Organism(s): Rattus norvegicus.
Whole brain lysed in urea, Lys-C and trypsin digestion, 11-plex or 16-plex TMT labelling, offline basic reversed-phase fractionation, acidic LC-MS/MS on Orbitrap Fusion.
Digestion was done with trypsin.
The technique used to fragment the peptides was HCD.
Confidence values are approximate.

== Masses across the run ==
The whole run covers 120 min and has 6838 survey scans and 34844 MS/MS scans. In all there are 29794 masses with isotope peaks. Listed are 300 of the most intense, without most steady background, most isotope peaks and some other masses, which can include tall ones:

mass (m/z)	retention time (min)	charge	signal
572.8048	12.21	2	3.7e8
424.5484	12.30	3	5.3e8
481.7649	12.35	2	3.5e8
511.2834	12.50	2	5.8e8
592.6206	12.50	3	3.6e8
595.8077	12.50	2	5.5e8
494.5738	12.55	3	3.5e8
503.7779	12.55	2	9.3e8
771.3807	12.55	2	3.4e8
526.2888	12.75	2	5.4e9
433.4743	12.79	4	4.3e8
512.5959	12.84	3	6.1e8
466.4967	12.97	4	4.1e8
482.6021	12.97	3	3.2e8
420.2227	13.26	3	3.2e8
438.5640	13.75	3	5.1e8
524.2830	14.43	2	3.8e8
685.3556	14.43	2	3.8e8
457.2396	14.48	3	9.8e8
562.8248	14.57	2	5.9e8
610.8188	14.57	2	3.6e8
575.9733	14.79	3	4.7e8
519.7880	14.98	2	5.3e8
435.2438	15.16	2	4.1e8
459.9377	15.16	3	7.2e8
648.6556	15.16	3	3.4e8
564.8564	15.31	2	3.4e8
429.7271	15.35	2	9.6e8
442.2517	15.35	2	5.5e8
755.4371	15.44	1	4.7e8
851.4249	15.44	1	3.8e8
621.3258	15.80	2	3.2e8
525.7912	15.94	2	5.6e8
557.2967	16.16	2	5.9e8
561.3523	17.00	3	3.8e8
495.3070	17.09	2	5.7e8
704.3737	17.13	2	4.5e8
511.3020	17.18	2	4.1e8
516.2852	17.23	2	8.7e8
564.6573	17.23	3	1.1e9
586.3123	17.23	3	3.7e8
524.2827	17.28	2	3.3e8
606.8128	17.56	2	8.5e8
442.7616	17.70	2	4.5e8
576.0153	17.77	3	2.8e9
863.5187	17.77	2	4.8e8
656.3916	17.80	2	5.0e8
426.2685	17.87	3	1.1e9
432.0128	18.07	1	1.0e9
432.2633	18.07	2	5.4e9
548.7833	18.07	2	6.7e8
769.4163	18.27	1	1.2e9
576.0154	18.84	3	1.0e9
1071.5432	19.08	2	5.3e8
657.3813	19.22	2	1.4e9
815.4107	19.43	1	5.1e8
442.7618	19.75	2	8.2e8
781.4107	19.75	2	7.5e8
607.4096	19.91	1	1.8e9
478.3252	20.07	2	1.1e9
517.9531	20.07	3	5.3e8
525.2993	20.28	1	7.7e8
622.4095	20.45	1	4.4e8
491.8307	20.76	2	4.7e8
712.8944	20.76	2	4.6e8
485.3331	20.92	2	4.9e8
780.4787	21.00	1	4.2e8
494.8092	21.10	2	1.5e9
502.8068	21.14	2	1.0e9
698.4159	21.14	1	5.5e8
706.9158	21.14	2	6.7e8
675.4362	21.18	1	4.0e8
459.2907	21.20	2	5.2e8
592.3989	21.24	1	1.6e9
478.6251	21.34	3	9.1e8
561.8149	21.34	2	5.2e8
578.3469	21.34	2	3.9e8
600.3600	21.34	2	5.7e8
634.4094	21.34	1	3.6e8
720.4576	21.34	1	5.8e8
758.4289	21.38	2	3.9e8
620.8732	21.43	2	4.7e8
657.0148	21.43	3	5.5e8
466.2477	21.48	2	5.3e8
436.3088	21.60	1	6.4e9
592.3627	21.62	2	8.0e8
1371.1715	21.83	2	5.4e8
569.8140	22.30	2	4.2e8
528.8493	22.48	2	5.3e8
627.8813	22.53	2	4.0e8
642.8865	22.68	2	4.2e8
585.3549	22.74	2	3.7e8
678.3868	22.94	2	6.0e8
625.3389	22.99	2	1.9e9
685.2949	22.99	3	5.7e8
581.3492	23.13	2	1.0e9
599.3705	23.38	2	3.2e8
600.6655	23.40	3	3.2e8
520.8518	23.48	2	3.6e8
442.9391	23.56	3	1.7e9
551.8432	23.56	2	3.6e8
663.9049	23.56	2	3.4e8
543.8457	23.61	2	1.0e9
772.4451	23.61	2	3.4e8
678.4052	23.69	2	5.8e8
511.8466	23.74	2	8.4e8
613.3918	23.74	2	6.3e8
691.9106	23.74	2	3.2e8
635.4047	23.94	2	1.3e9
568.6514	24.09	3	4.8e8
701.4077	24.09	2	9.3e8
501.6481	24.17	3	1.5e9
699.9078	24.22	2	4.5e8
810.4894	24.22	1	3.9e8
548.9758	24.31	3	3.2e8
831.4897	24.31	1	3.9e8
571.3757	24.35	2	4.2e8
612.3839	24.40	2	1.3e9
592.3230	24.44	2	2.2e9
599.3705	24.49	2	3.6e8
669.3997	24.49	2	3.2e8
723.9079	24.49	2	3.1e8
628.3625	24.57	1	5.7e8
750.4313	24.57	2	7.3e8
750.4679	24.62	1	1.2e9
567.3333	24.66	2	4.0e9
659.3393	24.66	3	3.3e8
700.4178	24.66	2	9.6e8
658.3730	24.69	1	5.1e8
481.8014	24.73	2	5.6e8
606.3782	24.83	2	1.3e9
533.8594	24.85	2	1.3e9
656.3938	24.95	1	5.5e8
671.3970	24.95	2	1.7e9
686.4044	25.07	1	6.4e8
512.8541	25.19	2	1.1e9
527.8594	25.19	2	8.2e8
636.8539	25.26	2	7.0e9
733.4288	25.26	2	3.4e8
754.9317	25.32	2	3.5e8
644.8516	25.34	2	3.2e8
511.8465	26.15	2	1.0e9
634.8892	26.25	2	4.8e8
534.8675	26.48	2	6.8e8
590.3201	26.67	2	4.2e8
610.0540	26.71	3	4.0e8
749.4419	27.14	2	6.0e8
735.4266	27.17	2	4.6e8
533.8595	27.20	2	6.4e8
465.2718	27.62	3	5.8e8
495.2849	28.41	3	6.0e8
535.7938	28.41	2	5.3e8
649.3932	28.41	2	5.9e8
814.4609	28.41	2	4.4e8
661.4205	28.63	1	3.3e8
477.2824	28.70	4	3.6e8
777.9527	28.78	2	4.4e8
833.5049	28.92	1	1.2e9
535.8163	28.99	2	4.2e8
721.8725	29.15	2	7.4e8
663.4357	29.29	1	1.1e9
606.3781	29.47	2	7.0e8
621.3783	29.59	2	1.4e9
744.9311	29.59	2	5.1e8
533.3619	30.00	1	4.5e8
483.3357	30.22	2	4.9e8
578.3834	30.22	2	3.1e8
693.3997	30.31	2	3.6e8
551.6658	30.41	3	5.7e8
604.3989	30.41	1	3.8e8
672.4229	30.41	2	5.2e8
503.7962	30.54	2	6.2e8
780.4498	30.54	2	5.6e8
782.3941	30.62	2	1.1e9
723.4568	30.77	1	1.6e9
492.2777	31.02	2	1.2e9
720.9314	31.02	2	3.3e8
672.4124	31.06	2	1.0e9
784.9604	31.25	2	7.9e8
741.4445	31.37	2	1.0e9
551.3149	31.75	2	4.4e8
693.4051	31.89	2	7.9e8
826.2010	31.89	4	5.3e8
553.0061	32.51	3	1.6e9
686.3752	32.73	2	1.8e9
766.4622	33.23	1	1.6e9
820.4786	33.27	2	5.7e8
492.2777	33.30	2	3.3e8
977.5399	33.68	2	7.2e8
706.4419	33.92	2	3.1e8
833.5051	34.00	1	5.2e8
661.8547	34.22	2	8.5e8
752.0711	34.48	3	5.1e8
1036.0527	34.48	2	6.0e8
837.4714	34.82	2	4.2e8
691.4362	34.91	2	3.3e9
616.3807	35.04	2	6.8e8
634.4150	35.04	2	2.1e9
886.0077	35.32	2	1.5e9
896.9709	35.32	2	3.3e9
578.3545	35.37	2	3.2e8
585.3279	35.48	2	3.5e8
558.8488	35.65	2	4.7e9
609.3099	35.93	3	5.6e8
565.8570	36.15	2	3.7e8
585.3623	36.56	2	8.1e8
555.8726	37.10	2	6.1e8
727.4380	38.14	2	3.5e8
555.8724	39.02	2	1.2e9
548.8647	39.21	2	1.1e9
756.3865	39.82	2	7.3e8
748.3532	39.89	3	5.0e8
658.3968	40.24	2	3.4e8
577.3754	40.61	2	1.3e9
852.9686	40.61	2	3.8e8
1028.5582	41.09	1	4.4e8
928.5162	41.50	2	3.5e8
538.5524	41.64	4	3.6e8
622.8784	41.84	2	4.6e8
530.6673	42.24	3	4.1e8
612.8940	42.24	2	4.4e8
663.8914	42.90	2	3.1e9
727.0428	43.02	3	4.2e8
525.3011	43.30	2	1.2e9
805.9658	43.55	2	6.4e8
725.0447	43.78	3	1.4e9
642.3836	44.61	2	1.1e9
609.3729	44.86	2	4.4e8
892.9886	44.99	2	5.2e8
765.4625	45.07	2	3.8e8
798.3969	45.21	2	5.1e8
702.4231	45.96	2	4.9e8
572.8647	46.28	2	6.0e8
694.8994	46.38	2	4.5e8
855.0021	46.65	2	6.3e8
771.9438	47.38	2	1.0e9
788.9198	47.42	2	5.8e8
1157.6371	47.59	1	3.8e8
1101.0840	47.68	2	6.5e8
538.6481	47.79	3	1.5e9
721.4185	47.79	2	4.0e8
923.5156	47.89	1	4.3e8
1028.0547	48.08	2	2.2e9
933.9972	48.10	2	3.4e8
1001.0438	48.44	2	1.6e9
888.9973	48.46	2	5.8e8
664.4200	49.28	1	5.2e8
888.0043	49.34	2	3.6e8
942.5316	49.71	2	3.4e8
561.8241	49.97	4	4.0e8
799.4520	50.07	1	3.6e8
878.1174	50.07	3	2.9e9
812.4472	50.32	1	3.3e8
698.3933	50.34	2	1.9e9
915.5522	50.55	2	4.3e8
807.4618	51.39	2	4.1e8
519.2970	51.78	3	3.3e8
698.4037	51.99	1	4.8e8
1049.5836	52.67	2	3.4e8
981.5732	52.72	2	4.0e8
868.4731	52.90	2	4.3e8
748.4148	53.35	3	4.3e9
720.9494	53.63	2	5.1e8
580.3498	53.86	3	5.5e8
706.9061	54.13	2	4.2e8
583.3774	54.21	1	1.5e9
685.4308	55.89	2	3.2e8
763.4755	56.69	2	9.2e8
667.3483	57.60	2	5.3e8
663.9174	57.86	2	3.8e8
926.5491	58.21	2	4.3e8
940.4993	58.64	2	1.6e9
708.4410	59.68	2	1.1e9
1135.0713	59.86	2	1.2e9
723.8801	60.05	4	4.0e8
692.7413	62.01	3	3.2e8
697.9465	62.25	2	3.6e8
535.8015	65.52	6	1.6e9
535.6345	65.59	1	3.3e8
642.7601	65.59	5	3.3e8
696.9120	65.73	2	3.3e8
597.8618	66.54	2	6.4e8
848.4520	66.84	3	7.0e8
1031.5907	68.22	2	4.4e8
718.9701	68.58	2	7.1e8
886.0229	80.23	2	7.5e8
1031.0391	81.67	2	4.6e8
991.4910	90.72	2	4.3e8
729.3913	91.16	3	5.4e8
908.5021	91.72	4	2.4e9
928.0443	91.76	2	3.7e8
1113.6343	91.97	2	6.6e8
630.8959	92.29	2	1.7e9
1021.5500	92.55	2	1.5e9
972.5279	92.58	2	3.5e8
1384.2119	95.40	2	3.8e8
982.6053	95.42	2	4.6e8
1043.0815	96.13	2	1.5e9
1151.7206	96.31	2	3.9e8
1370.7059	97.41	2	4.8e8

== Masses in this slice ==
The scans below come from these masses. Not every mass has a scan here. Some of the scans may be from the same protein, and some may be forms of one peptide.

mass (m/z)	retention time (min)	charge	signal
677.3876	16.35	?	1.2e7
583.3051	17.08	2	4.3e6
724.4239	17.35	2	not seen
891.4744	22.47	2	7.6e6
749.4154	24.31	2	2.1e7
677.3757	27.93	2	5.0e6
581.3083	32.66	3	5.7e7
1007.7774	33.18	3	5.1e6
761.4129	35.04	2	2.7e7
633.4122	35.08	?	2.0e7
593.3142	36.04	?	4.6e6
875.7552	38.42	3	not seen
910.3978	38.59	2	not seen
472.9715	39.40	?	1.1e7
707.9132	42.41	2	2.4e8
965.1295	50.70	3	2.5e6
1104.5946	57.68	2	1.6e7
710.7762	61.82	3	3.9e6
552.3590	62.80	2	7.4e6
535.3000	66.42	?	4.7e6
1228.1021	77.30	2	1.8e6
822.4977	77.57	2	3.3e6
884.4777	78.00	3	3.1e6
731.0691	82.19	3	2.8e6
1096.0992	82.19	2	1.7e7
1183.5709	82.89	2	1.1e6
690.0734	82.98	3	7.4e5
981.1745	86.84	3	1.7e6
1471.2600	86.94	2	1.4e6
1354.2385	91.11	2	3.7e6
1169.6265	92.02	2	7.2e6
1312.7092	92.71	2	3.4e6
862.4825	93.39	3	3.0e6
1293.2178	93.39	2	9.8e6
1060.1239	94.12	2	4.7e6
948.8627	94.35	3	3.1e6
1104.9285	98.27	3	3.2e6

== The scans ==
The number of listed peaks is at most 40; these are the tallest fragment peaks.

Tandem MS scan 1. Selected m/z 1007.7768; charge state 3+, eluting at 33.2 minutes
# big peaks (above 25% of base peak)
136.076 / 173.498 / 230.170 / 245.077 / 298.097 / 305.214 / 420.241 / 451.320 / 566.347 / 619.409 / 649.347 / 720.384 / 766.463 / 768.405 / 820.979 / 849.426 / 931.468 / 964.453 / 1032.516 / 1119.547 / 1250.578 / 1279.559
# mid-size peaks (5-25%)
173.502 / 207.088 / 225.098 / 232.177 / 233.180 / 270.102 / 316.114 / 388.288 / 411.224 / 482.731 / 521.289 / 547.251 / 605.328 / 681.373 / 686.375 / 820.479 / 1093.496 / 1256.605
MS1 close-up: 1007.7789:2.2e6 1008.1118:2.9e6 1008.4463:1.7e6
Putative IDs:
1. [TMTpro]-DTQAEDEADYYC[Carbamidomethyl]HSTYSDDK[TMTpro] - 99%
Protein: Ig-like domain-containing protein (A0ABK0LMJ9)
Fragment matches: immonium Y 136.076, HS-H2O internal 207.088, HS internal 225.098, ED internal 245.077, C[Carbamidomethyl]H-CO internal 270.102, C[Carbamidomethyl]H internal 298.097, whole tag 305.214, AED internal 316.114, b1 420.241, y1 451.320, b2 521.289, y2 566.347, b3 649.347, y3 681.373, b4 720.384, y4 768.405, b5 849.426, y5 931.468, b6 964.453, y6 1032.516, b7 1093.496, y7 1119.547, y8 1256.605, b9 1279.559

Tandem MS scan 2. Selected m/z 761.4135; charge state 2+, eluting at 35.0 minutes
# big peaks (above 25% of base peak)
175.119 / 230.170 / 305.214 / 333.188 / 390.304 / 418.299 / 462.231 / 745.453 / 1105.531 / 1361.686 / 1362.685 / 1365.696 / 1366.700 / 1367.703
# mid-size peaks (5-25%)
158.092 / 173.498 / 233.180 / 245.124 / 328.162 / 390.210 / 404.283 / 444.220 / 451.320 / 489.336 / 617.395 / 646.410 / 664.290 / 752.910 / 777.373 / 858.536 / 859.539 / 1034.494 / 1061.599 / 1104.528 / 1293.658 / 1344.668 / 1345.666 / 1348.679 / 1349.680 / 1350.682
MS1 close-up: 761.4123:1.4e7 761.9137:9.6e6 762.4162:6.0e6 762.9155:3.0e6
Putative IDs:
1. [TMTpro]-LAQQISDEASR - 99%
Protein: ubiquitinyl hydrolase 1 (Usp9x, A0A1B0GWR2)
Fragment matches: y1-NH3 158.092, y1 175.119, y2-NH3 245.124, whole tag 305.214, AQQ internal 328.162, y3 333.188, a1 390.304, b1 418.299, y4-H2O 444.220, y4 462.231, b2 489.336, b3 617.395, y6 664.290, b4 745.453, y7 777.373, b5 858.536, b5+i 859.539, y10 1104.528

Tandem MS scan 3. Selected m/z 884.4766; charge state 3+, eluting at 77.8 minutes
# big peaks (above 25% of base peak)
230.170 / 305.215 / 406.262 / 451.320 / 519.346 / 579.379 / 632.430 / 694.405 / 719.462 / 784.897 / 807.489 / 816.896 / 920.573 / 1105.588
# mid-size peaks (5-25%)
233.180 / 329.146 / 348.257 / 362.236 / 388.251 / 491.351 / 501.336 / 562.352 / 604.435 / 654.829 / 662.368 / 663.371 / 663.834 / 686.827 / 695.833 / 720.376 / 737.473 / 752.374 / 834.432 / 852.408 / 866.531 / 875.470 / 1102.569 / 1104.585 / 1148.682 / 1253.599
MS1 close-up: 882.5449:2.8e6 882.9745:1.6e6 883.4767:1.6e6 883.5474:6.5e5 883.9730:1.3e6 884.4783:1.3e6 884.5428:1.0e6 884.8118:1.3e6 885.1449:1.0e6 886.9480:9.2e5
Putative IDs:
1. [TMTpro]-M[Oxidation]AEAESQVSHLEVILDQK[TMTpro] - 99%
Protein: ERC protein 2 (Erc2, Q8K3M6)
Fragment matches: whole tag 305.215, y1 451.320, y2-NH3 562.352, y2 579.379, b10-H2O(2+) 686.827, y3 694.405, b10(2+) 695.833, b11(2+) 752.374, y4 807.489, b12(2+) 816.896, b5 852.408, y5 920.573, b8-CH4SO 1102.569, y7 1148.682, b9 1253.599

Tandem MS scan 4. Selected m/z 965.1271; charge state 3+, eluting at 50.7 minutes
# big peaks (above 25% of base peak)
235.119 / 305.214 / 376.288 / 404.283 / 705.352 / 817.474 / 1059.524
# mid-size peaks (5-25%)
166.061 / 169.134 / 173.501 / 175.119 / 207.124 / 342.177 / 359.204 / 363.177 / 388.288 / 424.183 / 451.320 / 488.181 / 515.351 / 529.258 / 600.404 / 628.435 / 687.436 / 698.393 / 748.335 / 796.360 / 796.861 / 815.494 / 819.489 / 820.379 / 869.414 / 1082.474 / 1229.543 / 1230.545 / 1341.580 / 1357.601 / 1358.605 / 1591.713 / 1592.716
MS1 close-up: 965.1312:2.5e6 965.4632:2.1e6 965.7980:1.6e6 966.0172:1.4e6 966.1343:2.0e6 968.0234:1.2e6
Putative IDs:
1. [TMTpro]-VPVSQPGM[Oxidation]ADPHQFFDDTSSAPSR - 98%
Protein: Protein YIF1B (Yif1b, Q6PEC3)
Fragment matches: y1 175.119, PH-CO internal 207.124, PH internal 235.119, whole tag 305.214, y3-NH3 342.177, y3 359.204, PHQ internal 363.177, a1 376.288, b1 404.283, PGM[Oxidation]AD internal 488.181, b3 600.404, b4 687.436, y7 705.352, y14(2+) 796.360, y14(2+)+i 796.861, b5 815.494, y8 820.379, y10 1082.474, y11 1229.543, y11+i 1230.545, y12 1357.601, y12+i 1358.605, y14 1591.713, y14+i 1592.716

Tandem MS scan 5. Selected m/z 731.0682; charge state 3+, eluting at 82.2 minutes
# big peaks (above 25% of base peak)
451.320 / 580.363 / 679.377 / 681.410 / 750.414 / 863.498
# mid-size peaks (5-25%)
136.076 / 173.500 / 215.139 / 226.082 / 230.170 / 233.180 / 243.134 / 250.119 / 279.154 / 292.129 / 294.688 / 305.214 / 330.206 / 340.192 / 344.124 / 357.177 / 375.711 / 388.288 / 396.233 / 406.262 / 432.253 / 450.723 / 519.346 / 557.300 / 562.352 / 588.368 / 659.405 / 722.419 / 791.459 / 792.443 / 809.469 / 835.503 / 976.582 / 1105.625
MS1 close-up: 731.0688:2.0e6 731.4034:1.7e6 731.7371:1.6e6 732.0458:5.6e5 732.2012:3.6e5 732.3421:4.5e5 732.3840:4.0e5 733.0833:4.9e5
Putative IDs:
1. [TMTpro]-TIC[Carbamidomethyl]AILENYQTEK[TMTpro] - 99%
Protein: Serine--tRNA ligase, cytoplasmic (Sars1, Q6P799)
Fragment matches: immonium Y 136.076, LE-CO internal 215.139, LE internal 243.134, YQ internal 292.129, whole tag 305.214, LEN internal 357.177, y4-H2O(2+) 396.233, b1 406.262, y1 451.320, b2 519.346, y2-H2O 562.352, y2 580.363, b3 679.377, y3 681.410, a4 722.419, b4 750.414, y4-H2O 791.459, y4-NH3 792.443, y4 809.469, a5 835.503, b5 863.498, b6 976.582, b7 1105.625

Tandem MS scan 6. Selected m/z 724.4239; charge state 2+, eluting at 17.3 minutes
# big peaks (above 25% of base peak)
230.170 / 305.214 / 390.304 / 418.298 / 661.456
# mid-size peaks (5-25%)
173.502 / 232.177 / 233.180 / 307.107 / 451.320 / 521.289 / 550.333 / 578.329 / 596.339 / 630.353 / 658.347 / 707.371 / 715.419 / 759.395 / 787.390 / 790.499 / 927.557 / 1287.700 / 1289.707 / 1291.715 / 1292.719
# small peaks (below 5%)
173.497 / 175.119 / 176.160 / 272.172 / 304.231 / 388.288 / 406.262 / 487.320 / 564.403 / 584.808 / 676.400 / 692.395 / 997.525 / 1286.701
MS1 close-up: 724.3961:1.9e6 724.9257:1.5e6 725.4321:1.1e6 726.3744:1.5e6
Putative IDs:
1. [TMTpro]-TDHEPLK[TMTpro] - 99%
Protein: Cytoplasmic polyadenylation element binding protein 3 (Cpeb3, D4AD99)
Fragment matches: whole tag 305.214, b1 406.262, y1 451.320, b2 521.289, y2 564.403, a3 630.353, b3 658.347, y3 661.456, prec-H2O(2+) 715.419, a4 759.395, b4 787.390, y4 790.499, y5 927.557, b6 997.525

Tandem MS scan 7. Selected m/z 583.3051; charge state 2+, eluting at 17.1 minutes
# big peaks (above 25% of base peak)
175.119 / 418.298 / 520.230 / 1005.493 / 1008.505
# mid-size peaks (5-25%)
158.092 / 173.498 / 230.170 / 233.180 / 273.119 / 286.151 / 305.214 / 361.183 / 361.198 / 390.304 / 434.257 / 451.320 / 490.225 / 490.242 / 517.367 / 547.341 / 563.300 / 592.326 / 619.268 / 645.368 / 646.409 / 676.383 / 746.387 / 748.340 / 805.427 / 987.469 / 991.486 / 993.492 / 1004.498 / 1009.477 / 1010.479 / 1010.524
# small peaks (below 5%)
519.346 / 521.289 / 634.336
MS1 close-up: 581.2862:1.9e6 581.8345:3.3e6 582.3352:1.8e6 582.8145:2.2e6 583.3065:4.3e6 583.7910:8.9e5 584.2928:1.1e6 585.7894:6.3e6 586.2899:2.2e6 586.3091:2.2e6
Putative IDs:
1. [TMTpro]-LEEEADR - 99%
Protein: Cullin-4B (Cul4b, A6JMK5)
Fragment matches: y1-NH3 158.092, y1 175.119, y2-NH3 273.119, whole tag 305.214, y3 361.183, a1 390.304, b1 418.298, y4 490.225, a2 519.346, b2 547.341, y5 619.268, b3 676.383, b4 805.427, b6 991.486

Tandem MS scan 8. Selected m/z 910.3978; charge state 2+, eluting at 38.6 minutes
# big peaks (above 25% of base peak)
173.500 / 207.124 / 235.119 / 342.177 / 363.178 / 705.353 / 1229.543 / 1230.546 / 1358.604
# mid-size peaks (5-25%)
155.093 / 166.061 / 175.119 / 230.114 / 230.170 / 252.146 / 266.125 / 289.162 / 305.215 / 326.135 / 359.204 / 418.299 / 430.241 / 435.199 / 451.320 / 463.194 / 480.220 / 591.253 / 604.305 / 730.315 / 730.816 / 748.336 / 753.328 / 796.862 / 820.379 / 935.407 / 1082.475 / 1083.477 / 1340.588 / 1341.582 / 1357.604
Compared with scan 4, this peptide measures about 1073.58 Da lighter. Shared peaks include that scan's y1, y3, y7, y8, y10, y11 and y12.
Putative IDs:
1. [Acetyl]-ADPHQFFDDTSSAPSR - 99%
Protein: Protein YIF1B (Yif1b, Q6PEC3)
Fragment matches: y1 175.119, b3 326.135, y3-NH3 342.177, y3 359.204, PHQ internal 363.178, y4 430.241, a4 435.199, b4 463.194, b5 591.253, y6 604.305, y7 705.353, y8 820.379, y9 935.407, y10 1082.475, y10+i 1083.477, y11 1229.543, y12 1357.604

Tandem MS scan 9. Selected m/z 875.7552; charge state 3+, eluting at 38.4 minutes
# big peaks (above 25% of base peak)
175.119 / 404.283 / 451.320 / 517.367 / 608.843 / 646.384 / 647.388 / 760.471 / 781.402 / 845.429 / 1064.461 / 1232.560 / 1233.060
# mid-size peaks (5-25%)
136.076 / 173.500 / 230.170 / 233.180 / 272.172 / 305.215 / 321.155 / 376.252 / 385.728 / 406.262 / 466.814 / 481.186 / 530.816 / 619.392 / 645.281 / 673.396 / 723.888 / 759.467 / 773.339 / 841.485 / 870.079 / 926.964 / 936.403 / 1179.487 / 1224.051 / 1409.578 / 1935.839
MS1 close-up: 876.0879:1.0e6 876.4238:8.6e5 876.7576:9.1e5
Putative IDs:
1. [TMTpro]-TQRPAMVQTEDQYQFC[Carbamidomethyl]YR - 99%
Protein: protein-tyrosine-phosphatase (Ptprd, A0ABK0LD14)
Fragment matches: immonium Y 136.076, y1 175.119, whole tag 305.215, y2-NH3 321.155, b4-NH3(2+) 385.728, b1 406.262, y3-NH3 481.186, b8(2+) 608.843, y4 645.281, b3-NH3 673.396, b10(2+) 723.888, y5 773.339, b11(2+) 781.402, b5-NH3 841.485, b12(2+) 845.429, prec-NH3(3+) 870.079, b13(2+) 926.964, y6 936.403, y7 1064.461, y8 1179.487, y10 1409.578, y15 1935.839

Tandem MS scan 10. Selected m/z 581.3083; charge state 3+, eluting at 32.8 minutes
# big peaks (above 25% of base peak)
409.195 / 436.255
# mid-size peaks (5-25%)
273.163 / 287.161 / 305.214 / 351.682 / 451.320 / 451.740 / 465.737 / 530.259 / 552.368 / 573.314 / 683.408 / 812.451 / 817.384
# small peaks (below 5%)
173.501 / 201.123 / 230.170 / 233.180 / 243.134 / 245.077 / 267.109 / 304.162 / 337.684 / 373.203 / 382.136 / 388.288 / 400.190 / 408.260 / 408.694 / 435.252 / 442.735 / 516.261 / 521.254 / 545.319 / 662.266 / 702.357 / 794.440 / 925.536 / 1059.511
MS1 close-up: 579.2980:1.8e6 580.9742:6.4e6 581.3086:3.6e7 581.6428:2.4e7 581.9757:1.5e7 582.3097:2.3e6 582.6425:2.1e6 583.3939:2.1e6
Putative IDs:
1. [TMTpro]-MHEDIEMTK[TMTpro] - 99%
Protein: Excitatory amino acid transporter 2 (Slc1a2, P31596)
Fragment matches: IE internal 243.134, ED internal 245.077, HE internal 267.109, b2(2+) 287.161, whole tag 305.214, b3(2+) 351.682, HED internal 382.136, b4-H2O(2+) 400.190, a1 408.260, b4(2+) 409.195, b1 436.255, y1 451.320, b5(2+) 465.737, b6-H2O(2+) 521.254, b6(2+) 530.259, a2 545.319, y2 552.368, b2 573.314, y3 683.408, b3 702.357, y4-H2O 794.440, y4 812.451, b4 817.384, y5 925.536, b6 1059.511

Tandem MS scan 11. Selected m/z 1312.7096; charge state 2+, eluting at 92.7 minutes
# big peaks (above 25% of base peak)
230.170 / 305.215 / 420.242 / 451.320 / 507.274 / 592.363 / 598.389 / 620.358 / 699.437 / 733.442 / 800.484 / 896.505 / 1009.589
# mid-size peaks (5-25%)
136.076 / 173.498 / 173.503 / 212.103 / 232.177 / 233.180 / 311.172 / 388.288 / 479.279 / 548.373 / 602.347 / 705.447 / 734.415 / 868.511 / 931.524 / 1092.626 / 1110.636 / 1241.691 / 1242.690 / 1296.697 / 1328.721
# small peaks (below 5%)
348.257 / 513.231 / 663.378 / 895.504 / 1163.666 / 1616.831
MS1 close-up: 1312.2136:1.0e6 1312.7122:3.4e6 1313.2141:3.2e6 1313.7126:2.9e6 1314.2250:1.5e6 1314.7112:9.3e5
Putative IDs:
1. [TMTpro]-DSIIYLTADSPNVMTTFK[TMTpro] - 99%
Protein: tRNA methyltransferase 10 homolog C (Trmt10c, Q5U2R4)
Fragment matches: immonium Y 136.076, PN internal 212.103, whole tag 305.215, PNV internal 311.172, b1 420.242, y1 451.320, a2 479.279, b2 507.274, a3 592.363, y2 598.389, b3-H2O 602.347, b3 620.358, y3 699.437, a4 705.447, b4 733.442, y4 800.484, a5 868.511, b5 896.505, y5 931.524, b6 1009.589, b7-H2O 1092.626, b7 1110.636, b8-H2O 1163.666, y8 1241.691, y8+i 1242.690, b9 1296.697, y9 1328.721

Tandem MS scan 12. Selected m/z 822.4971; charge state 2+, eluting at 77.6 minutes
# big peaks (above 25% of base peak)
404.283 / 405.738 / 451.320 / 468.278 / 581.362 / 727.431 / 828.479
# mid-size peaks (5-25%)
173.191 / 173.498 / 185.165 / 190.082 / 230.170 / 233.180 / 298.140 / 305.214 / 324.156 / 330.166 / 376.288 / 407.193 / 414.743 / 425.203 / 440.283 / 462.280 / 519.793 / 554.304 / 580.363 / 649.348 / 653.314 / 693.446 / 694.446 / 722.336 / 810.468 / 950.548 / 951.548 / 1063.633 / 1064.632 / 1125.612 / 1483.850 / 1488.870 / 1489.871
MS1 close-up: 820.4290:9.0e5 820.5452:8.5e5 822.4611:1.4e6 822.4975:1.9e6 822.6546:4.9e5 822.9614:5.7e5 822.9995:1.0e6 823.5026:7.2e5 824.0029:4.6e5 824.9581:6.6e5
Putative IDs:
1. [TMTpro]-YLLEQLEK[TMTpro] - 99%
Protein: protein-tyrosine-phosphatase (Ptprd, A0ABK0LD14)
Fragment matches: whole tag 305.214, a1 440.283, y1 451.320, b1 468.278, y2 580.363, b2 581.362, y3 693.446, b3 694.446, y5 950.548, b5 951.548, y6 1063.633, b6 1064.632

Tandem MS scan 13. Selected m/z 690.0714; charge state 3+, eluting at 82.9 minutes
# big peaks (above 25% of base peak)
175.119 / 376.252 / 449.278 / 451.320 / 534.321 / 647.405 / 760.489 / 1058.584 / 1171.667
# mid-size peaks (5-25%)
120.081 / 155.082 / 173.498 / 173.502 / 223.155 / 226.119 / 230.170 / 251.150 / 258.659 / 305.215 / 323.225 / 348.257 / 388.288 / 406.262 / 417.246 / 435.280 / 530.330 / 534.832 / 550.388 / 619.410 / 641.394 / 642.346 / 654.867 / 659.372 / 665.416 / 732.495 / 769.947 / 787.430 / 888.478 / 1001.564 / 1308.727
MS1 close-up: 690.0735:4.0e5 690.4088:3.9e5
Putative IDs:
1. [TMTpro]-TQLLHLGLTQELIER - 99%
Protein: Kelch domain-containing protein 10 (Klhdc10, Q5U3Y0)
Fragment matches: y1 175.119, LH-CO internal 223.155, LH internal 251.150, whole tag 305.215, b1 406.262, y3 417.246, b5(2+) 449.278, y4 530.330, b2 534.321, a3 619.410, b9(2+) 641.394, y5-NH3 642.346, b3 647.405, y11(2+) 654.867, y5 659.372, a4 732.495, b4 760.489, b11(2+) 769.947, y6 787.430, y7 888.478, y8 1001.564, y9 1058.584, y10 1171.667, y11 1308.727

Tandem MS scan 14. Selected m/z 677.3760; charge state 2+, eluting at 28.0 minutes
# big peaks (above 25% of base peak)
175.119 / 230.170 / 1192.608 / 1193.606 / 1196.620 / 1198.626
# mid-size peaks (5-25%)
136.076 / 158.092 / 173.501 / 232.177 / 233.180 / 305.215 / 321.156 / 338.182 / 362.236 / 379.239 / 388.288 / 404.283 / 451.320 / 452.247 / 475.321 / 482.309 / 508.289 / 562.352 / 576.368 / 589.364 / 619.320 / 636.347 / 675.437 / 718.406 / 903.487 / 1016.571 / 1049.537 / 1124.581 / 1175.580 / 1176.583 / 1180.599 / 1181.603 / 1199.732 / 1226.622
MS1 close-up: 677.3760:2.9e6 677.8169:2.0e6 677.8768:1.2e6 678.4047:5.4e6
Putative IDs:
1. [TMTpro]-GINEQGLYR - 99%
Protein: Rho GTPase-activating protein 26 (Arhgap26, A0A8I6APL5)
Fragment matches: immonium Y 136.076, y1-NH3 158.092, y1 175.119, whole tag 305.215, y2-NH3 321.156, y2 338.182, b1 362.236, b2 475.321, y4 508.289, b3 589.364, y5-NH3 619.320, y5 636.347, b4 718.406, b6 903.487, b7 1016.571

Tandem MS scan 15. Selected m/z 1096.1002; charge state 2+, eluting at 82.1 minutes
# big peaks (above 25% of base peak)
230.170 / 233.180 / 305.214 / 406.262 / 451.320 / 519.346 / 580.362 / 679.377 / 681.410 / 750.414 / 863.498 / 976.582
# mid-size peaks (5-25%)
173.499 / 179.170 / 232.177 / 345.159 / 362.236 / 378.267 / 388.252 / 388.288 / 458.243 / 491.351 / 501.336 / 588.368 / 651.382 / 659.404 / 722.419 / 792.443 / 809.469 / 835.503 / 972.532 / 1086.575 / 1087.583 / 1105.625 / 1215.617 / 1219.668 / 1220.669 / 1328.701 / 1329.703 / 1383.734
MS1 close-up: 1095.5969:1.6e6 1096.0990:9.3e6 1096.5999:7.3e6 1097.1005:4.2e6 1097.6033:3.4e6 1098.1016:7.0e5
The same neutral mass as scan 5, at another charge and at about the same time. Recurring here: scan 5's b4, b5, b6, b7, y1, y2, y3 and y4.
Putative IDs:
1. [TMTpro]-TIC[Carbamidomethyl]AILENYQTEK[TMTpro] - 99%
Protein: Serine--tRNA ligase, cytoplasmic (Sars1, Q6P799)
Fragment matches: whole tag 305.214, IC[Carbamidomethyl]A internal 345.159, a1 378.267, b1 406.262, y1 451.320, IC[Carbamidomethyl]AI internal 458.243, a2 491.351, b2-H2O 501.336, b2 519.346, y2 580.362, a3 651.382, b3 679.377, y3 681.410, a4 722.419, b4 750.414, y4-NH3 792.443, y4 809.469, a5 835.503, b5 863.498, y5 972.532, b6 976.582, y6 1086.575, prec-NH3(2+) 1087.583, b7 1105.625, y7 1215.617, b8 1219.668, b8+i 1220.669, y8 1328.701, y8+i 1329.703

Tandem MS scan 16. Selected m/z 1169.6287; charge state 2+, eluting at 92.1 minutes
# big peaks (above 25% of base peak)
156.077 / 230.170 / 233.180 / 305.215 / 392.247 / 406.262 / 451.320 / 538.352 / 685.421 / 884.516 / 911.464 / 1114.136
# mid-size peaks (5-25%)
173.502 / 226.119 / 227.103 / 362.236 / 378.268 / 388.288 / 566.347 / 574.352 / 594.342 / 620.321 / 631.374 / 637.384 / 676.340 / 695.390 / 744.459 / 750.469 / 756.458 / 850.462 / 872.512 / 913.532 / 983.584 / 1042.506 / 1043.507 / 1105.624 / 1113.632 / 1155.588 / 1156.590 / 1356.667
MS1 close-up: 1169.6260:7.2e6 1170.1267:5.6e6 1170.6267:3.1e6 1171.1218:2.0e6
Putative IDs:
1. [TMTpro]-STTTTDMIAEVGAAFSK[TMTpro] - 99%
Protein: ATP-dependent (S)-NAD(P)H-hydrate dehydratase (Naxd, D4AAT7)
Fragment matches: whole tag 305.215, b1 392.247, y1 451.320, y2 538.352, a3 566.347, b3 594.342, y3 685.421, b4 695.390, y4 756.458, y6 884.516, b6 911.464, y7 983.584, b7 1042.506, b7+i 1043.507, b8 1155.588

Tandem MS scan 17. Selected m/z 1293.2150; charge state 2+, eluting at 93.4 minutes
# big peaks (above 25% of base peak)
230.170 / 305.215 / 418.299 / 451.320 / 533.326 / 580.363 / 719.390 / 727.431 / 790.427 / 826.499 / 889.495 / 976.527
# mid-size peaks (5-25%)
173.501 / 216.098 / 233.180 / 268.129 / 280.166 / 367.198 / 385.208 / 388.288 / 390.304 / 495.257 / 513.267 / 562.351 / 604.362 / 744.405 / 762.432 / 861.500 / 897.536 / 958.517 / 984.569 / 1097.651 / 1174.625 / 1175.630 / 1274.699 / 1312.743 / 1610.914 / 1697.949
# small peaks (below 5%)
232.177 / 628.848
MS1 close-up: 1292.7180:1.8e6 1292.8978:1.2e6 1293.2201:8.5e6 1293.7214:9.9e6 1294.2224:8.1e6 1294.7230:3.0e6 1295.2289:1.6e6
Putative IDs:
1. [TMTpro]-LDADAVSPTVSQLSAVFEK[TMTpro] - 99%
Protein: Neurabin-2 (Ppp1r9b, O35274)
Fragment matches: SQ internal 216.098, whole tag 305.215, VSPT internal 385.208, a1 390.304, b1 418.299, y1 451.320, PTVSQ internal 513.267, b2 533.326, y2-H2O 562.351, y2 580.363, b3 604.362, b4 719.390, y3 727.431, a5 762.432, b5 790.427, y4 826.499, a6 861.500, b6 889.495, y5 897.536, b7-H2O 958.517, b7 976.527, y6 984.569, y7 1097.651, b9 1174.625, b9+i 1175.630, y9 1312.743

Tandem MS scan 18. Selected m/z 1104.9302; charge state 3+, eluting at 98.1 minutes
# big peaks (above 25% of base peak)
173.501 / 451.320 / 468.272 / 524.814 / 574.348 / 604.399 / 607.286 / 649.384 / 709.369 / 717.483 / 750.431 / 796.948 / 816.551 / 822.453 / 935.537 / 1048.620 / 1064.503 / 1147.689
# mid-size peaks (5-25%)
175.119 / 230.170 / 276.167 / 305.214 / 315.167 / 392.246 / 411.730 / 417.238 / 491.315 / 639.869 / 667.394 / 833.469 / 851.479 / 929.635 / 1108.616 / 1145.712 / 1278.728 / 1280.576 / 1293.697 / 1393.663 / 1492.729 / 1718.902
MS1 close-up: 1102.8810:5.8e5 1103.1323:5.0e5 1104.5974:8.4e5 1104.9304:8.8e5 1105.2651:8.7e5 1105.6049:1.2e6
Putative IDs:
1. [TMTpro]-TTSDLLLVMSNLYSLNAGSLTM[Oxidation]SEK[TMTpro] - 90%
Protein: UTP--glucose-1-phosphate uridylyltransferase (Ugp2, A0A9K3Y8H8)
Fragment matches: whole tag 305.214, SNL internal 315.167, y1 451.320, y3-H2O 649.384, y3 667.394, b4 709.369, y4-CH4SO 750.431, b5 822.453, y5-CH4SO 851.479, b6 935.537, b7 1048.620, y8-CH4SO 1108.616, b8 1147.689, b9 1278.728, y21-H2O(2+) 1293.697

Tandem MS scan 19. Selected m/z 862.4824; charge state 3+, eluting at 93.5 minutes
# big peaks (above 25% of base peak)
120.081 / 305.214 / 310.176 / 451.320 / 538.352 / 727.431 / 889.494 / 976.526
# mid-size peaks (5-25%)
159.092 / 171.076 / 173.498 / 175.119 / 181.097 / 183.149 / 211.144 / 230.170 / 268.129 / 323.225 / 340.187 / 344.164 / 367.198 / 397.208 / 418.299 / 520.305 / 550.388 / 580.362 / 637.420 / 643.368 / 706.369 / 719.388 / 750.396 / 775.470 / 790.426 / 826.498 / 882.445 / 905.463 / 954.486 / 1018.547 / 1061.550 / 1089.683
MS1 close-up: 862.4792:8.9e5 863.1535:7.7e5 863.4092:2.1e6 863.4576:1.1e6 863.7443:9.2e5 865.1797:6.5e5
Same neutral mass as scan 17, at another charge and at about the same time. Shared peaks include that scan's b4, b5, b6, b7, y1, y2, y3 and y4.
Putative IDs:
1. [TMTpro]-LDADAVSPTVSQLSAVFEK[TMTpro] - 99%
Protein: Neurabin-2 (Ppp1r9b, O35274)
Fragment matches: immonium F 120.081, whole tag 305.214, b1 418.299, y1 451.320, y2 580.362, b4 719.388, y3 727.431, b5 790.426, y4 826.498, b6 889.494, b7 976.526, y17-NH3(2+) 1018.547

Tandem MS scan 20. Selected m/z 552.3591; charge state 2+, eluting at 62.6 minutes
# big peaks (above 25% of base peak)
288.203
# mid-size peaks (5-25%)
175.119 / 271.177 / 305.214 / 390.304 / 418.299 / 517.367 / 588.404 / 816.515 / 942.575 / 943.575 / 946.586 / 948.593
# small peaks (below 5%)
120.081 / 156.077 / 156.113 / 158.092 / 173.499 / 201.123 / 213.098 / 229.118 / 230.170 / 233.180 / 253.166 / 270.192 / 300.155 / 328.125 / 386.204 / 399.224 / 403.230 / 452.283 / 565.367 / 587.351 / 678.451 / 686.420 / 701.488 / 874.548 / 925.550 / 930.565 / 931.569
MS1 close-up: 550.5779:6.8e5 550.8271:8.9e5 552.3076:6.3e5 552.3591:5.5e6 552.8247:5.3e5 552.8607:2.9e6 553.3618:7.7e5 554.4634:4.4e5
Putative IDs:
1. [TMTpro]-IVALDLR - 98%
Protein: Protein phosphatase methylesterase 1 (Ppme1, Q4FZT2)
Fragment matches: y1-NH3 158.092, y1 175.119, LD-CO internal 201.123, LD internal 229.118, y2-H2O 270.192, y2-NH3 271.177, y2 288.203, ALD internal 300.155, whole tag 305.214, y3-NH3 386.204, a1 390.304, VALD internal 399.224, y3 403.230, b1 418.299, b2 517.367, y5 587.351, b3 588.404, y6 686.420, b4 701.488, b5 816.515

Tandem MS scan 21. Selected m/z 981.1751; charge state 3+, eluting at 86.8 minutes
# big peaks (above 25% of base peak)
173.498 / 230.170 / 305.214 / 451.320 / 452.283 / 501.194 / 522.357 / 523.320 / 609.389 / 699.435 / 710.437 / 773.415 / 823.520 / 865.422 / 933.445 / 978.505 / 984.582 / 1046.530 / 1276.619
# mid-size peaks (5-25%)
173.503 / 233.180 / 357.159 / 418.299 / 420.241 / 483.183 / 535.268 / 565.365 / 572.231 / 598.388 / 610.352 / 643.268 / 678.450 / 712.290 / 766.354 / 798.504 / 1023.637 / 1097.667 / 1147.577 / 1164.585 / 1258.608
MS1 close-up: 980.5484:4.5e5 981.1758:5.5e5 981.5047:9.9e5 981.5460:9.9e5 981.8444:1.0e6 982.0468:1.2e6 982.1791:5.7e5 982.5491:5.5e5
Putative IDs:
1. [TMTpro]-FASYC[Carbamidomethyl]LTEPGSGSDAASLLTSAK[TMTpro] - 99%
Protein: Isobutyryl-CoA dehydrogenase, mitochondrial (Acad8, A0A8I5ZQL5)
Fragment matches: whole tag 305.214, y1 451.320, b1 452.283, PGSGSD internal 501.194, y2 522.357, b2 523.320, y3 609.389, b3 610.352, y4 710.437, b4 773.415, y5 823.520, b5 933.445, y7 1023.637, b6 1046.530, b7 1147.577, b8-H2O 1258.608, b8 1276.619

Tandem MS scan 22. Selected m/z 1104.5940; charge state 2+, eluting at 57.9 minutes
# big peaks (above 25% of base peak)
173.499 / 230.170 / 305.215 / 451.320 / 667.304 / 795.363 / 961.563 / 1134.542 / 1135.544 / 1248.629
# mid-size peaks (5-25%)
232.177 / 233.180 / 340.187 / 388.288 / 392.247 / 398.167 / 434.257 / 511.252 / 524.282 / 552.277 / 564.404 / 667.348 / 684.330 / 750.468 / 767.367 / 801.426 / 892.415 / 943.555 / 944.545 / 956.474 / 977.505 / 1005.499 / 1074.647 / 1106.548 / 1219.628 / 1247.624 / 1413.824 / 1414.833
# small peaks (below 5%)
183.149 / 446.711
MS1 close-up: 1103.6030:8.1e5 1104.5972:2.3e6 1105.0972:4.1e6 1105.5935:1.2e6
Putative IDs:
1. [TMTpro]-SC[Carbamidomethyl]DQPLEIPNGEIK[TMTpro] - 99%
Protein: Complement factor H (Cfh, Q91YB6)
Fragment matches: whole tag 305.215, PLE internal 340.187, b1 392.247, PNGE internal 398.167, y1 451.320, PNGEI internal 511.252, a2 524.282, b2 552.277, y2 564.404, b3 667.304, y4 750.468, a4 767.367, b4 795.363, b5 892.415, y6-H2O 943.555, y6-NH3 944.545, y6 961.563, a6 977.505, b6 1005.499, y7 1074.647, a7 1106.548, b7 1134.542, b7+i 1135.544, a8 1219.628, b8 1247.624, b8+i 1248.629, y10 1413.824, y10+i 1414.833

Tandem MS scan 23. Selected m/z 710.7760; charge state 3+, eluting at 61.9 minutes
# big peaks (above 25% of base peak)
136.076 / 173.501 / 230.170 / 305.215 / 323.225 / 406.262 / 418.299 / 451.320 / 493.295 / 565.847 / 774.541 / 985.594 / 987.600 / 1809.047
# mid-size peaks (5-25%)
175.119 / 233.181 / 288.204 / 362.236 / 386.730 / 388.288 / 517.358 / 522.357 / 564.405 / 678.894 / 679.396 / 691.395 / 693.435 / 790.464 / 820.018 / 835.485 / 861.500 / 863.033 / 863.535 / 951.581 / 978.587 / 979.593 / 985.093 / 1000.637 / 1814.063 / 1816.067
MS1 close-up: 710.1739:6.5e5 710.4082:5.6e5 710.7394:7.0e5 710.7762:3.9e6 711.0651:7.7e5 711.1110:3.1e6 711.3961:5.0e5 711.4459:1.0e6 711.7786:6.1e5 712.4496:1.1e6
Putative IDs:
1. [TMTpro]-TSPTVALRPEPLLK[TMTpro] - 99%
Protein: Disks large-associated protein 2 (Dlgap2, P97837)
Fragment matches: whole tag 305.215, b1 406.262, y1 451.320, b2 493.295, y2 564.405, b8(2+) 565.847, b10(2+) 678.894, b10(2+)+i 679.396, b4 691.395, y4 774.541, b5 790.464, b6 861.500, y13(2+) 863.033, y13(2+)+i 863.535, y6 1000.637

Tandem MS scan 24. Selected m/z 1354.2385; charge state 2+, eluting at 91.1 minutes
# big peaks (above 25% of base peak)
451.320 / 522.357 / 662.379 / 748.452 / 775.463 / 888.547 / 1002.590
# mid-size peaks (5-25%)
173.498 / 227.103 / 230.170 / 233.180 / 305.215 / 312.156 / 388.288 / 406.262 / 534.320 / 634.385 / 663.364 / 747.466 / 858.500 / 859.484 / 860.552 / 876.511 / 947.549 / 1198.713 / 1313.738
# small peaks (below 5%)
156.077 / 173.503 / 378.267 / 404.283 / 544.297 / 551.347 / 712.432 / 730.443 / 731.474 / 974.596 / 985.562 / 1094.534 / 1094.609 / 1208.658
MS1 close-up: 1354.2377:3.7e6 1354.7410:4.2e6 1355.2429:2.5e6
Putative IDs:
1. [TMTpro]-TQQLLNPVDWNFAQPEAK[TMTpro] - 99%
Protein: Protein CLN8 (Cln8, Q6AYM9)
Fragment matches: PE internal 227.103, whole tag 305.215, PVD internal 312.156, a1 378.267, b1 406.262, y1 451.320, y2 522.357, b2 534.320, a3 634.385, b3 662.379, y4-H2O 730.443, a4 747.466, y4 748.452, b4 775.463, y5-H2O 858.500, y5-NH3 859.484, a5 860.552, y5 876.511, b5 888.547, y6 947.549, a6 974.596, b6-NH3 985.562, b6 1002.590, y7 1094.609, b8 1198.713, y8 1208.658, b9 1313.738

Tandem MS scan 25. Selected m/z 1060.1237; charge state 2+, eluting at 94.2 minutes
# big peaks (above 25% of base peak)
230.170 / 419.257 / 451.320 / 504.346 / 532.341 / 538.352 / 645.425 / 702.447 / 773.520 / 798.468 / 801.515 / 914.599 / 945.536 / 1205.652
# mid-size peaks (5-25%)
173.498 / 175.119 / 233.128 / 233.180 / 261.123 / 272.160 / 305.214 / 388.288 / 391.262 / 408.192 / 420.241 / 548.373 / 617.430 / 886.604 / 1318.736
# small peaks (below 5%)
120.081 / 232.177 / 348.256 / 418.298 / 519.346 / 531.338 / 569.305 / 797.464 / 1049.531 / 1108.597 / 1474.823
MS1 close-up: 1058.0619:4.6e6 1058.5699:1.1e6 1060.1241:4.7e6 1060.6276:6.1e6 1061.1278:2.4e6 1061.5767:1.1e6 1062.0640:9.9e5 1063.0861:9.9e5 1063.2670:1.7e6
Putative IDs:
1. [TMTpro]-NIIGVIPYFPYSK[TMTpro] - 99%
Protein: Phosphoribosyl pyrophosphate synthase-associated protein 1 (Prpsap1, Q63468)
Fragment matches: immonium F 120.081, PY-CO internal 233.128, PY internal 261.123, whole tag 305.214, a1 391.262, PYF internal 408.192, b1 419.257, y1 451.320, a2 504.346, b2 532.341, y2 538.352, a3 617.430, b3 645.425, b4 702.447, a5 773.520, y4 798.468, b5 801.515, a6 886.604, b6 914.599, y5 945.536, y6 1108.597, y7 1205.652, y8 1318.736, y10 1474.823

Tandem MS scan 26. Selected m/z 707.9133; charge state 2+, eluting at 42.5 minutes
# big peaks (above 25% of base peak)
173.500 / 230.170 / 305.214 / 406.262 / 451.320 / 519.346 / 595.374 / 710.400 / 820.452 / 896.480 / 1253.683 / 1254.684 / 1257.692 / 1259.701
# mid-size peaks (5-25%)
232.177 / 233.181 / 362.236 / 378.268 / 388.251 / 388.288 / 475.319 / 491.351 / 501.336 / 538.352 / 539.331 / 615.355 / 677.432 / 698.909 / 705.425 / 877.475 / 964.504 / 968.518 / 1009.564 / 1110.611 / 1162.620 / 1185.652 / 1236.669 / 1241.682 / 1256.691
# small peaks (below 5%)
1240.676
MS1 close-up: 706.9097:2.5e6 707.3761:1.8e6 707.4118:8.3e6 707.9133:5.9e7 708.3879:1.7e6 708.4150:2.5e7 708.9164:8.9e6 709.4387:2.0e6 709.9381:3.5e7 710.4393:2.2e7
Putative IDs:
1. [TMTpro]-TIWDGSK[TMTpro] - 99%
Protein: Adenylyl cyclase-associated protein 2 (Cap2, P52481)
Fragment matches: whole tag 305.214, a1 378.268, b1 406.262, y1 451.320, a2 491.351, b2-H2O 501.336, b2 519.346, y2 538.352, y3 595.374, a3 677.432, prec-H2O(2+) 698.909, b3 705.425, y4 710.400, b4 820.452, b5 877.475, y5 896.480, b6 964.504, y6 1009.564

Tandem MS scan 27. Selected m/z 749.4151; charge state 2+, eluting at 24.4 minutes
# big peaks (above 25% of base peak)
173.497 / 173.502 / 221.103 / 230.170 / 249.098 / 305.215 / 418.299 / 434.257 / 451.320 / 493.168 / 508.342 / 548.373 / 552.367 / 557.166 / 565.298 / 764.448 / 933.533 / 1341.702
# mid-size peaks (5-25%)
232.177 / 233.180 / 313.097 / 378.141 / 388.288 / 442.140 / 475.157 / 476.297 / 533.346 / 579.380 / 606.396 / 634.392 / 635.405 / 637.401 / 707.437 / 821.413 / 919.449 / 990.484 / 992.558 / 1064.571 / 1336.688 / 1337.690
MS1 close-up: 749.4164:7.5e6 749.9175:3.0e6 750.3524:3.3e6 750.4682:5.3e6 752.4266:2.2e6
Putative IDs:
1. [TMTpro]-EMPEGAAGK[TMTpro] - 99%
Protein: Very long chain fatty acid elongase 2 (Elovl2, D4A612)
Fragment matches: whole tag 305.215, b1 434.257, y1 451.320, y2 508.342, b2 565.298, y3 579.380, y5 707.437, b6 919.449, y7 933.533, b7 990.484, y8 1064.571

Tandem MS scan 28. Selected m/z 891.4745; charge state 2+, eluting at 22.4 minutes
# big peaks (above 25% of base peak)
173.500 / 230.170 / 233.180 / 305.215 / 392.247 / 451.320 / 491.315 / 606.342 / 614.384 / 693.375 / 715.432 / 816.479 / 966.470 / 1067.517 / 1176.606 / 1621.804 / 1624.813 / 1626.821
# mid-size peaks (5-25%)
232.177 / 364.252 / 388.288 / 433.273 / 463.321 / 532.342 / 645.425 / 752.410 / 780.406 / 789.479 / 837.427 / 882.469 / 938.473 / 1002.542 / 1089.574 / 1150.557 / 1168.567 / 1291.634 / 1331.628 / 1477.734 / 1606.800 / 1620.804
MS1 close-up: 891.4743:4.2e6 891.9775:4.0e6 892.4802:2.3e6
Putative IDs:
1. [TMTpro]-SVDSSGETTYK[TMTpro] - 99%
Protein: Phosphatidylinositol 4-phosphate 5-kinase type-1 alpha (Pip5k1a, D3ZSI8)
Fragment matches: whole tag 305.215, a1 364.252, b1 392.247, y1 451.320, a2 463.321, b2 491.315, b3 606.342, y2 614.384, b4 693.375, y3 715.432, a5 752.410, b5 780.406, y4 816.479, b6 837.427, prec-H2O(2+) 882.469, a7 938.473, b7 966.470, y6 1002.542, b8 1067.517, y7 1089.574, b9-H2O 1150.557, b9 1168.567, y8 1176.606, y9 1291.634, b10 1331.628

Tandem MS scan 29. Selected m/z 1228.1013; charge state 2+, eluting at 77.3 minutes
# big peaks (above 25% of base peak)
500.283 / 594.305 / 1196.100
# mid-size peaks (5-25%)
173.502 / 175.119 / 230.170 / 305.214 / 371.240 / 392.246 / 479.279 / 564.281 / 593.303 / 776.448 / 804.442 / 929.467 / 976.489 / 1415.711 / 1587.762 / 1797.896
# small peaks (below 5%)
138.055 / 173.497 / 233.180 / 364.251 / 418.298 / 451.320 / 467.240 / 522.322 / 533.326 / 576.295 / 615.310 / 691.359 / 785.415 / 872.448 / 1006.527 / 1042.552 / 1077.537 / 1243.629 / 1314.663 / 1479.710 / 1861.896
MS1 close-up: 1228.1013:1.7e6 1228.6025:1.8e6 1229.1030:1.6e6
Putative IDs:
1. [TMTpro]-SSDPLGDTASNLGSAVDELM[Oxidation]R - 90%
Protein: E3 ubiquitin-protein ligase HUWE1 (Huwe1, P51593)
Fragment matches: y1 175.119, whole tag 305.214, a1 364.251, y3-CH4SO 371.240, b1 392.246, b2 479.279, y4-CH4SO 500.283, y4 564.281, b3-H2O 576.295, b3 594.305, y5-CH4SO 615.310, b4 691.359, a5 776.448, y7-CH4SO 785.415, b5 804.442, y8-CH4SO 872.448, y9-CH4SO 929.467, b7 976.489, y10-CH4SO 1042.552, b8 1077.537, prec-CH4SO(2+) 1196.100, y12-CH4SO 1243.629, y13-CH4SO 1314.663, y14-CH4SO 1415.711, y14 1479.710, y16-CH4SO 1587.762, y18-CH4SO 1797.896, y18 1861.896

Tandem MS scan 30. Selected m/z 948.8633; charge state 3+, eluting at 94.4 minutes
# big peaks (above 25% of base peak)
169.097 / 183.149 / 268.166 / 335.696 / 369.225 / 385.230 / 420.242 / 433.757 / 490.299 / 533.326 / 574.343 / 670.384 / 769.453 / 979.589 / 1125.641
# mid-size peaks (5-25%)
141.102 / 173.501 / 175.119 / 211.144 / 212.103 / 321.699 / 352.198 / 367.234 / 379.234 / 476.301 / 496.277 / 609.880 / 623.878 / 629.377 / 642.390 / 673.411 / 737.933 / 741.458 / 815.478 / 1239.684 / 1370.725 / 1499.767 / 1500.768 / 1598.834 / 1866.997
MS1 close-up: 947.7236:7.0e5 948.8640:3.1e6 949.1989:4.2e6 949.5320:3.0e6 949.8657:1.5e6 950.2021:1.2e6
Putative IDs:
1. [TMTpro]-DLHVPIPAVVEMNPNVSVFIPPR - 99%
Protein: Igh-6 protein (Igh-6, Q569B3)
Fragment matches: PA-CO internal 141.102, PA internal 169.097, y1 175.119, PI-CO internal 183.149, PI internal 211.144, NP internal 212.103, PAV internal 268.166, b3(2+) 335.696, y3-NH3 352.198, PAVV internal 367.234, y3 369.225, PIPA internal 379.234, b4(2+) 385.230, b1 420.242, b5(2+) 433.757, b6(2+) 490.299, PAVVE internal 496.277, b2 533.326, b8(2+) 574.343, b9(2+) 623.878, y5 629.377, a3 642.390, b3 670.384, b10(2+) 673.411, b11(2+) 737.933, a4 741.458, b4 769.453, y7 815.478, b6 979.589, y10 1125.641, y11 1239.684, y12 1370.725, y13 1499.767, y13+i 1500.768, y14 1598.834

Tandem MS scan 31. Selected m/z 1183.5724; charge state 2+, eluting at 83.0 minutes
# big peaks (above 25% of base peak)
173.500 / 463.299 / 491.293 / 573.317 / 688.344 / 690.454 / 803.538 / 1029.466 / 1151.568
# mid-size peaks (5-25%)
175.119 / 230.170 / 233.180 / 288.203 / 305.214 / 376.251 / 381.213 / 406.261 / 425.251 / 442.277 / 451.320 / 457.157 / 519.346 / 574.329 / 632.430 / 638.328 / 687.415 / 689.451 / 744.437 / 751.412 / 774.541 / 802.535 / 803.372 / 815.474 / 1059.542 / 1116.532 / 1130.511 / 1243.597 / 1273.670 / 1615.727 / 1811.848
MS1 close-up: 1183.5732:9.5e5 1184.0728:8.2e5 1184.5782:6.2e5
Putative IDs:
1. [TMTpro]-WM[Oxidation]LGAEDLTPEDDMPIGR - 99%
Protein: protein-tyrosine-phosphatase (Ptprd, A0ABK0LD14)
Fragment matches: y1 175.119, whole tag 305.214, y4-NH3 425.251, y4 442.277, PEDD internal 457.157, a1 463.299, b1 491.293, y5 573.317, b2-CH4SO 574.329, b2 638.328, b3-CH4SO 687.415, y6 688.344, b4-CH4SO 744.437, b3 751.412, y7 803.372, b5-CH4SO 815.474, y9 1029.466, b7-CH4SO 1059.542, y10 1130.511, prec-CH4SO(2+) 1151.568, y11 1243.597, b9-CH4SO 1273.670, y15 1615.727, y17-CH4SO 1811.848

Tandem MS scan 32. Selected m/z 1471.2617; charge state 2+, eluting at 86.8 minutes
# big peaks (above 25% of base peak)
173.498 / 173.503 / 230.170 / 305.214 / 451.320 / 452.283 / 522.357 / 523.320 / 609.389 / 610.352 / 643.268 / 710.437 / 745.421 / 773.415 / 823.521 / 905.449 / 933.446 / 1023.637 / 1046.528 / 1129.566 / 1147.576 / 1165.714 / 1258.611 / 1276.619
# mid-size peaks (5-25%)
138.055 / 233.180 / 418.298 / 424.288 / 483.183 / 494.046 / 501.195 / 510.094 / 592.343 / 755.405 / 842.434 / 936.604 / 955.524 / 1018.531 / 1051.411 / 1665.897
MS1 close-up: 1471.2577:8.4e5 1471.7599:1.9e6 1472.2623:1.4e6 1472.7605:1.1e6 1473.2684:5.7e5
The same neutral mass as scan 21, at another charge and at about the same time. The peaks in common include that scan's b7, b8, y1, y2, y3, y4, y5 and y7.
Putative IDs:
1. [TMTpro]-FASYC[Carbamidomethyl]LTEPGSGSDAASLLTSAK[TMTpro] - 99%
Protein: Isobutyryl-CoA dehydrogenase, mitochondrial (Acad8, A0A8I5ZQL5)
Fragment matches: whole tag 305.214, a1 424.288, y1 451.320, b1 452.283, PGSGSD internal 501.195, y2 522.357, b2 523.320, b3-H2O 592.343, y3 609.389, b3 610.352, y4 710.437, a4 745.421, b4-H2O 755.405, b4 773.415, y5 823.521, a5 905.449, b5 933.446, y6 936.604, a6 1018.531, y7 1023.637, b6 1046.528, b7-H2O 1129.566, b7 1147.576, y9 1165.714, b8-H2O 1258.611, b8 1276.619, y15 1665.897

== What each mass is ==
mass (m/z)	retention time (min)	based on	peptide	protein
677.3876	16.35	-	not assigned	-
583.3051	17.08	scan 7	[TMTpro]-LEEEADR	Cul4b
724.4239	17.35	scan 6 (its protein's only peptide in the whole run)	[TMTpro]-TDHEPLK[TMTpro]	Cpeb3 (rests on one peptide)
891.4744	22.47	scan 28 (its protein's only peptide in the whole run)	[TMTpro]-SVDSSGETTYK[TMTpro]	Pip5k1a (rests on one peptide)
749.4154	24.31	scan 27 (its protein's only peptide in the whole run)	[TMTpro]-EMPEGAAGK[TMTpro]	Elovl2 (rests on one peptide)
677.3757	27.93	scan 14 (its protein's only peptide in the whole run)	[TMTpro]-GINEQGLYR	Arhgap26 (rests on one peptide)
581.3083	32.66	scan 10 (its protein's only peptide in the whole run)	[TMTpro]-MHEDIEMTK[TMTpro]	Slc1a2 (rests on one peptide)
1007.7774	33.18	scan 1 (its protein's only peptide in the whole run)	[TMTpro]-DTQAEDEADYYC[Carbamidomethyl]HSTYSDDK[TMTpro]	Ig-like domain-containing protein (A0ABK0LMJ9) (rests on one peptide)
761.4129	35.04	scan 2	[TMTpro]-LAQQISDEASR	Usp9x
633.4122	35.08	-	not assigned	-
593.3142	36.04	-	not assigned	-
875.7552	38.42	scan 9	[TMTpro]-TQRPAMVQTEDQYQFC[Carbamidomethyl]YR	Ptprd
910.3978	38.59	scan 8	[Acetyl]-ADPHQFFDDTSSAPSR	Yif1b
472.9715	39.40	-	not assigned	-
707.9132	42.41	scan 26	[TMTpro]-TIWDGSK[TMTpro]	Cap2
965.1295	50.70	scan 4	[TMTpro]-VPVSQPGM[Oxidation]ADPHQFFDDTSSAPSR	Yif1b
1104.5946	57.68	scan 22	[TMTpro]-SC[Carbamidomethyl]DQPLEIPNGEIK[TMTpro]	Cfh
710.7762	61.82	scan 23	[TMTpro]-TSPTVALRPEPLLK[TMTpro]	Dlgap2
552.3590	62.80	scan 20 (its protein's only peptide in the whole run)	[TMTpro]-IVALDLR	Ppme1 (rests on one peptide)
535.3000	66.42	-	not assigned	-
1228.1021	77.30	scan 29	[TMTpro]-SSDPLGDTASNLGSAVDELM[Oxidation]R	Huwe1
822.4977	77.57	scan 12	[TMTpro]-YLLEQLEK[TMTpro]	Ptprd
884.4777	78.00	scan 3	[TMTpro]-M[Oxidation]AEAESQVSHLEVILDQK[TMTpro]	Erc2
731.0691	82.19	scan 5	[TMTpro]-TIC[Carbamidomethyl]AILENYQTEK[TMTpro]	Sars1
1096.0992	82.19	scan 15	[TMTpro]-TIC[Carbamidomethyl]AILENYQTEK[TMTpro]	Sars1
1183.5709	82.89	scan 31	[TMTpro]-WM[Oxidation]LGAEDLTPEDDMPIGR	Ptprd
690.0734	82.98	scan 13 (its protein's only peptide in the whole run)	[TMTpro]-TQLLHLGLTQELIER	Klhdc10 (rests on one peptide)
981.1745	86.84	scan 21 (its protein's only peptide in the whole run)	[TMTpro]-FASYC[Carbamidomethyl]LTEPGSGSDAASLLTSAK[TMTpro]	Acad8 (rests on one peptide)
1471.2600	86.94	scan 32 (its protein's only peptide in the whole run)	[TMTpro]-FASYC[Carbamidomethyl]LTEPGSGSDAASLLTSAK[TMTpro]	Acad8 (rests on one peptide)
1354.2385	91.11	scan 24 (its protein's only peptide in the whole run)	[TMTpro]-TQQLLNPVDWNFAQPEAK[TMTpro]	Cln8 (rests on one peptide)
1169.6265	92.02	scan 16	[TMTpro]-STTTTDMIAEVGAAFSK[TMTpro]	Naxd
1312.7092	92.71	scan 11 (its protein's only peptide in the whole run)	[TMTpro]-DSIIYLTADSPNVMTTFK[TMTpro]	Trmt10c (rests on one peptide)
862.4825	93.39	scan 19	[TMTpro]-LDADAVSPTVSQLSAVFEK[TMTpro]	Ppp1r9b
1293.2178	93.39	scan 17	[TMTpro]-LDADAVSPTVSQLSAVFEK[TMTpro]	Ppp1r9b
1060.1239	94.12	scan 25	[TMTpro]-NIIGVIPYFPYSK[TMTpro]	Prpsap1
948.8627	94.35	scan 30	[TMTpro]-DLHVPIPAVVEMNPNVSVFIPPR	Igh-6
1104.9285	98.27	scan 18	[TMTpro]-TTSDLLLVMSNLYSLNAGSLTM[Oxidation]SEK[TMTpro]	Ugp2

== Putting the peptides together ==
- Scans 4 and 8: 2 peptides of Protein YIF1B (Yif1b, Q6PEC3). These scans cover residues 24-47 of its 259 residues.
- Scans 9, 12 and 31: 3 peptides of protein-tyrosine-phosphatase (Ptprd, A0ABK0LD14). These scans cover residues 272-289, 675-682 and 1898-1915 of its 1929 residues.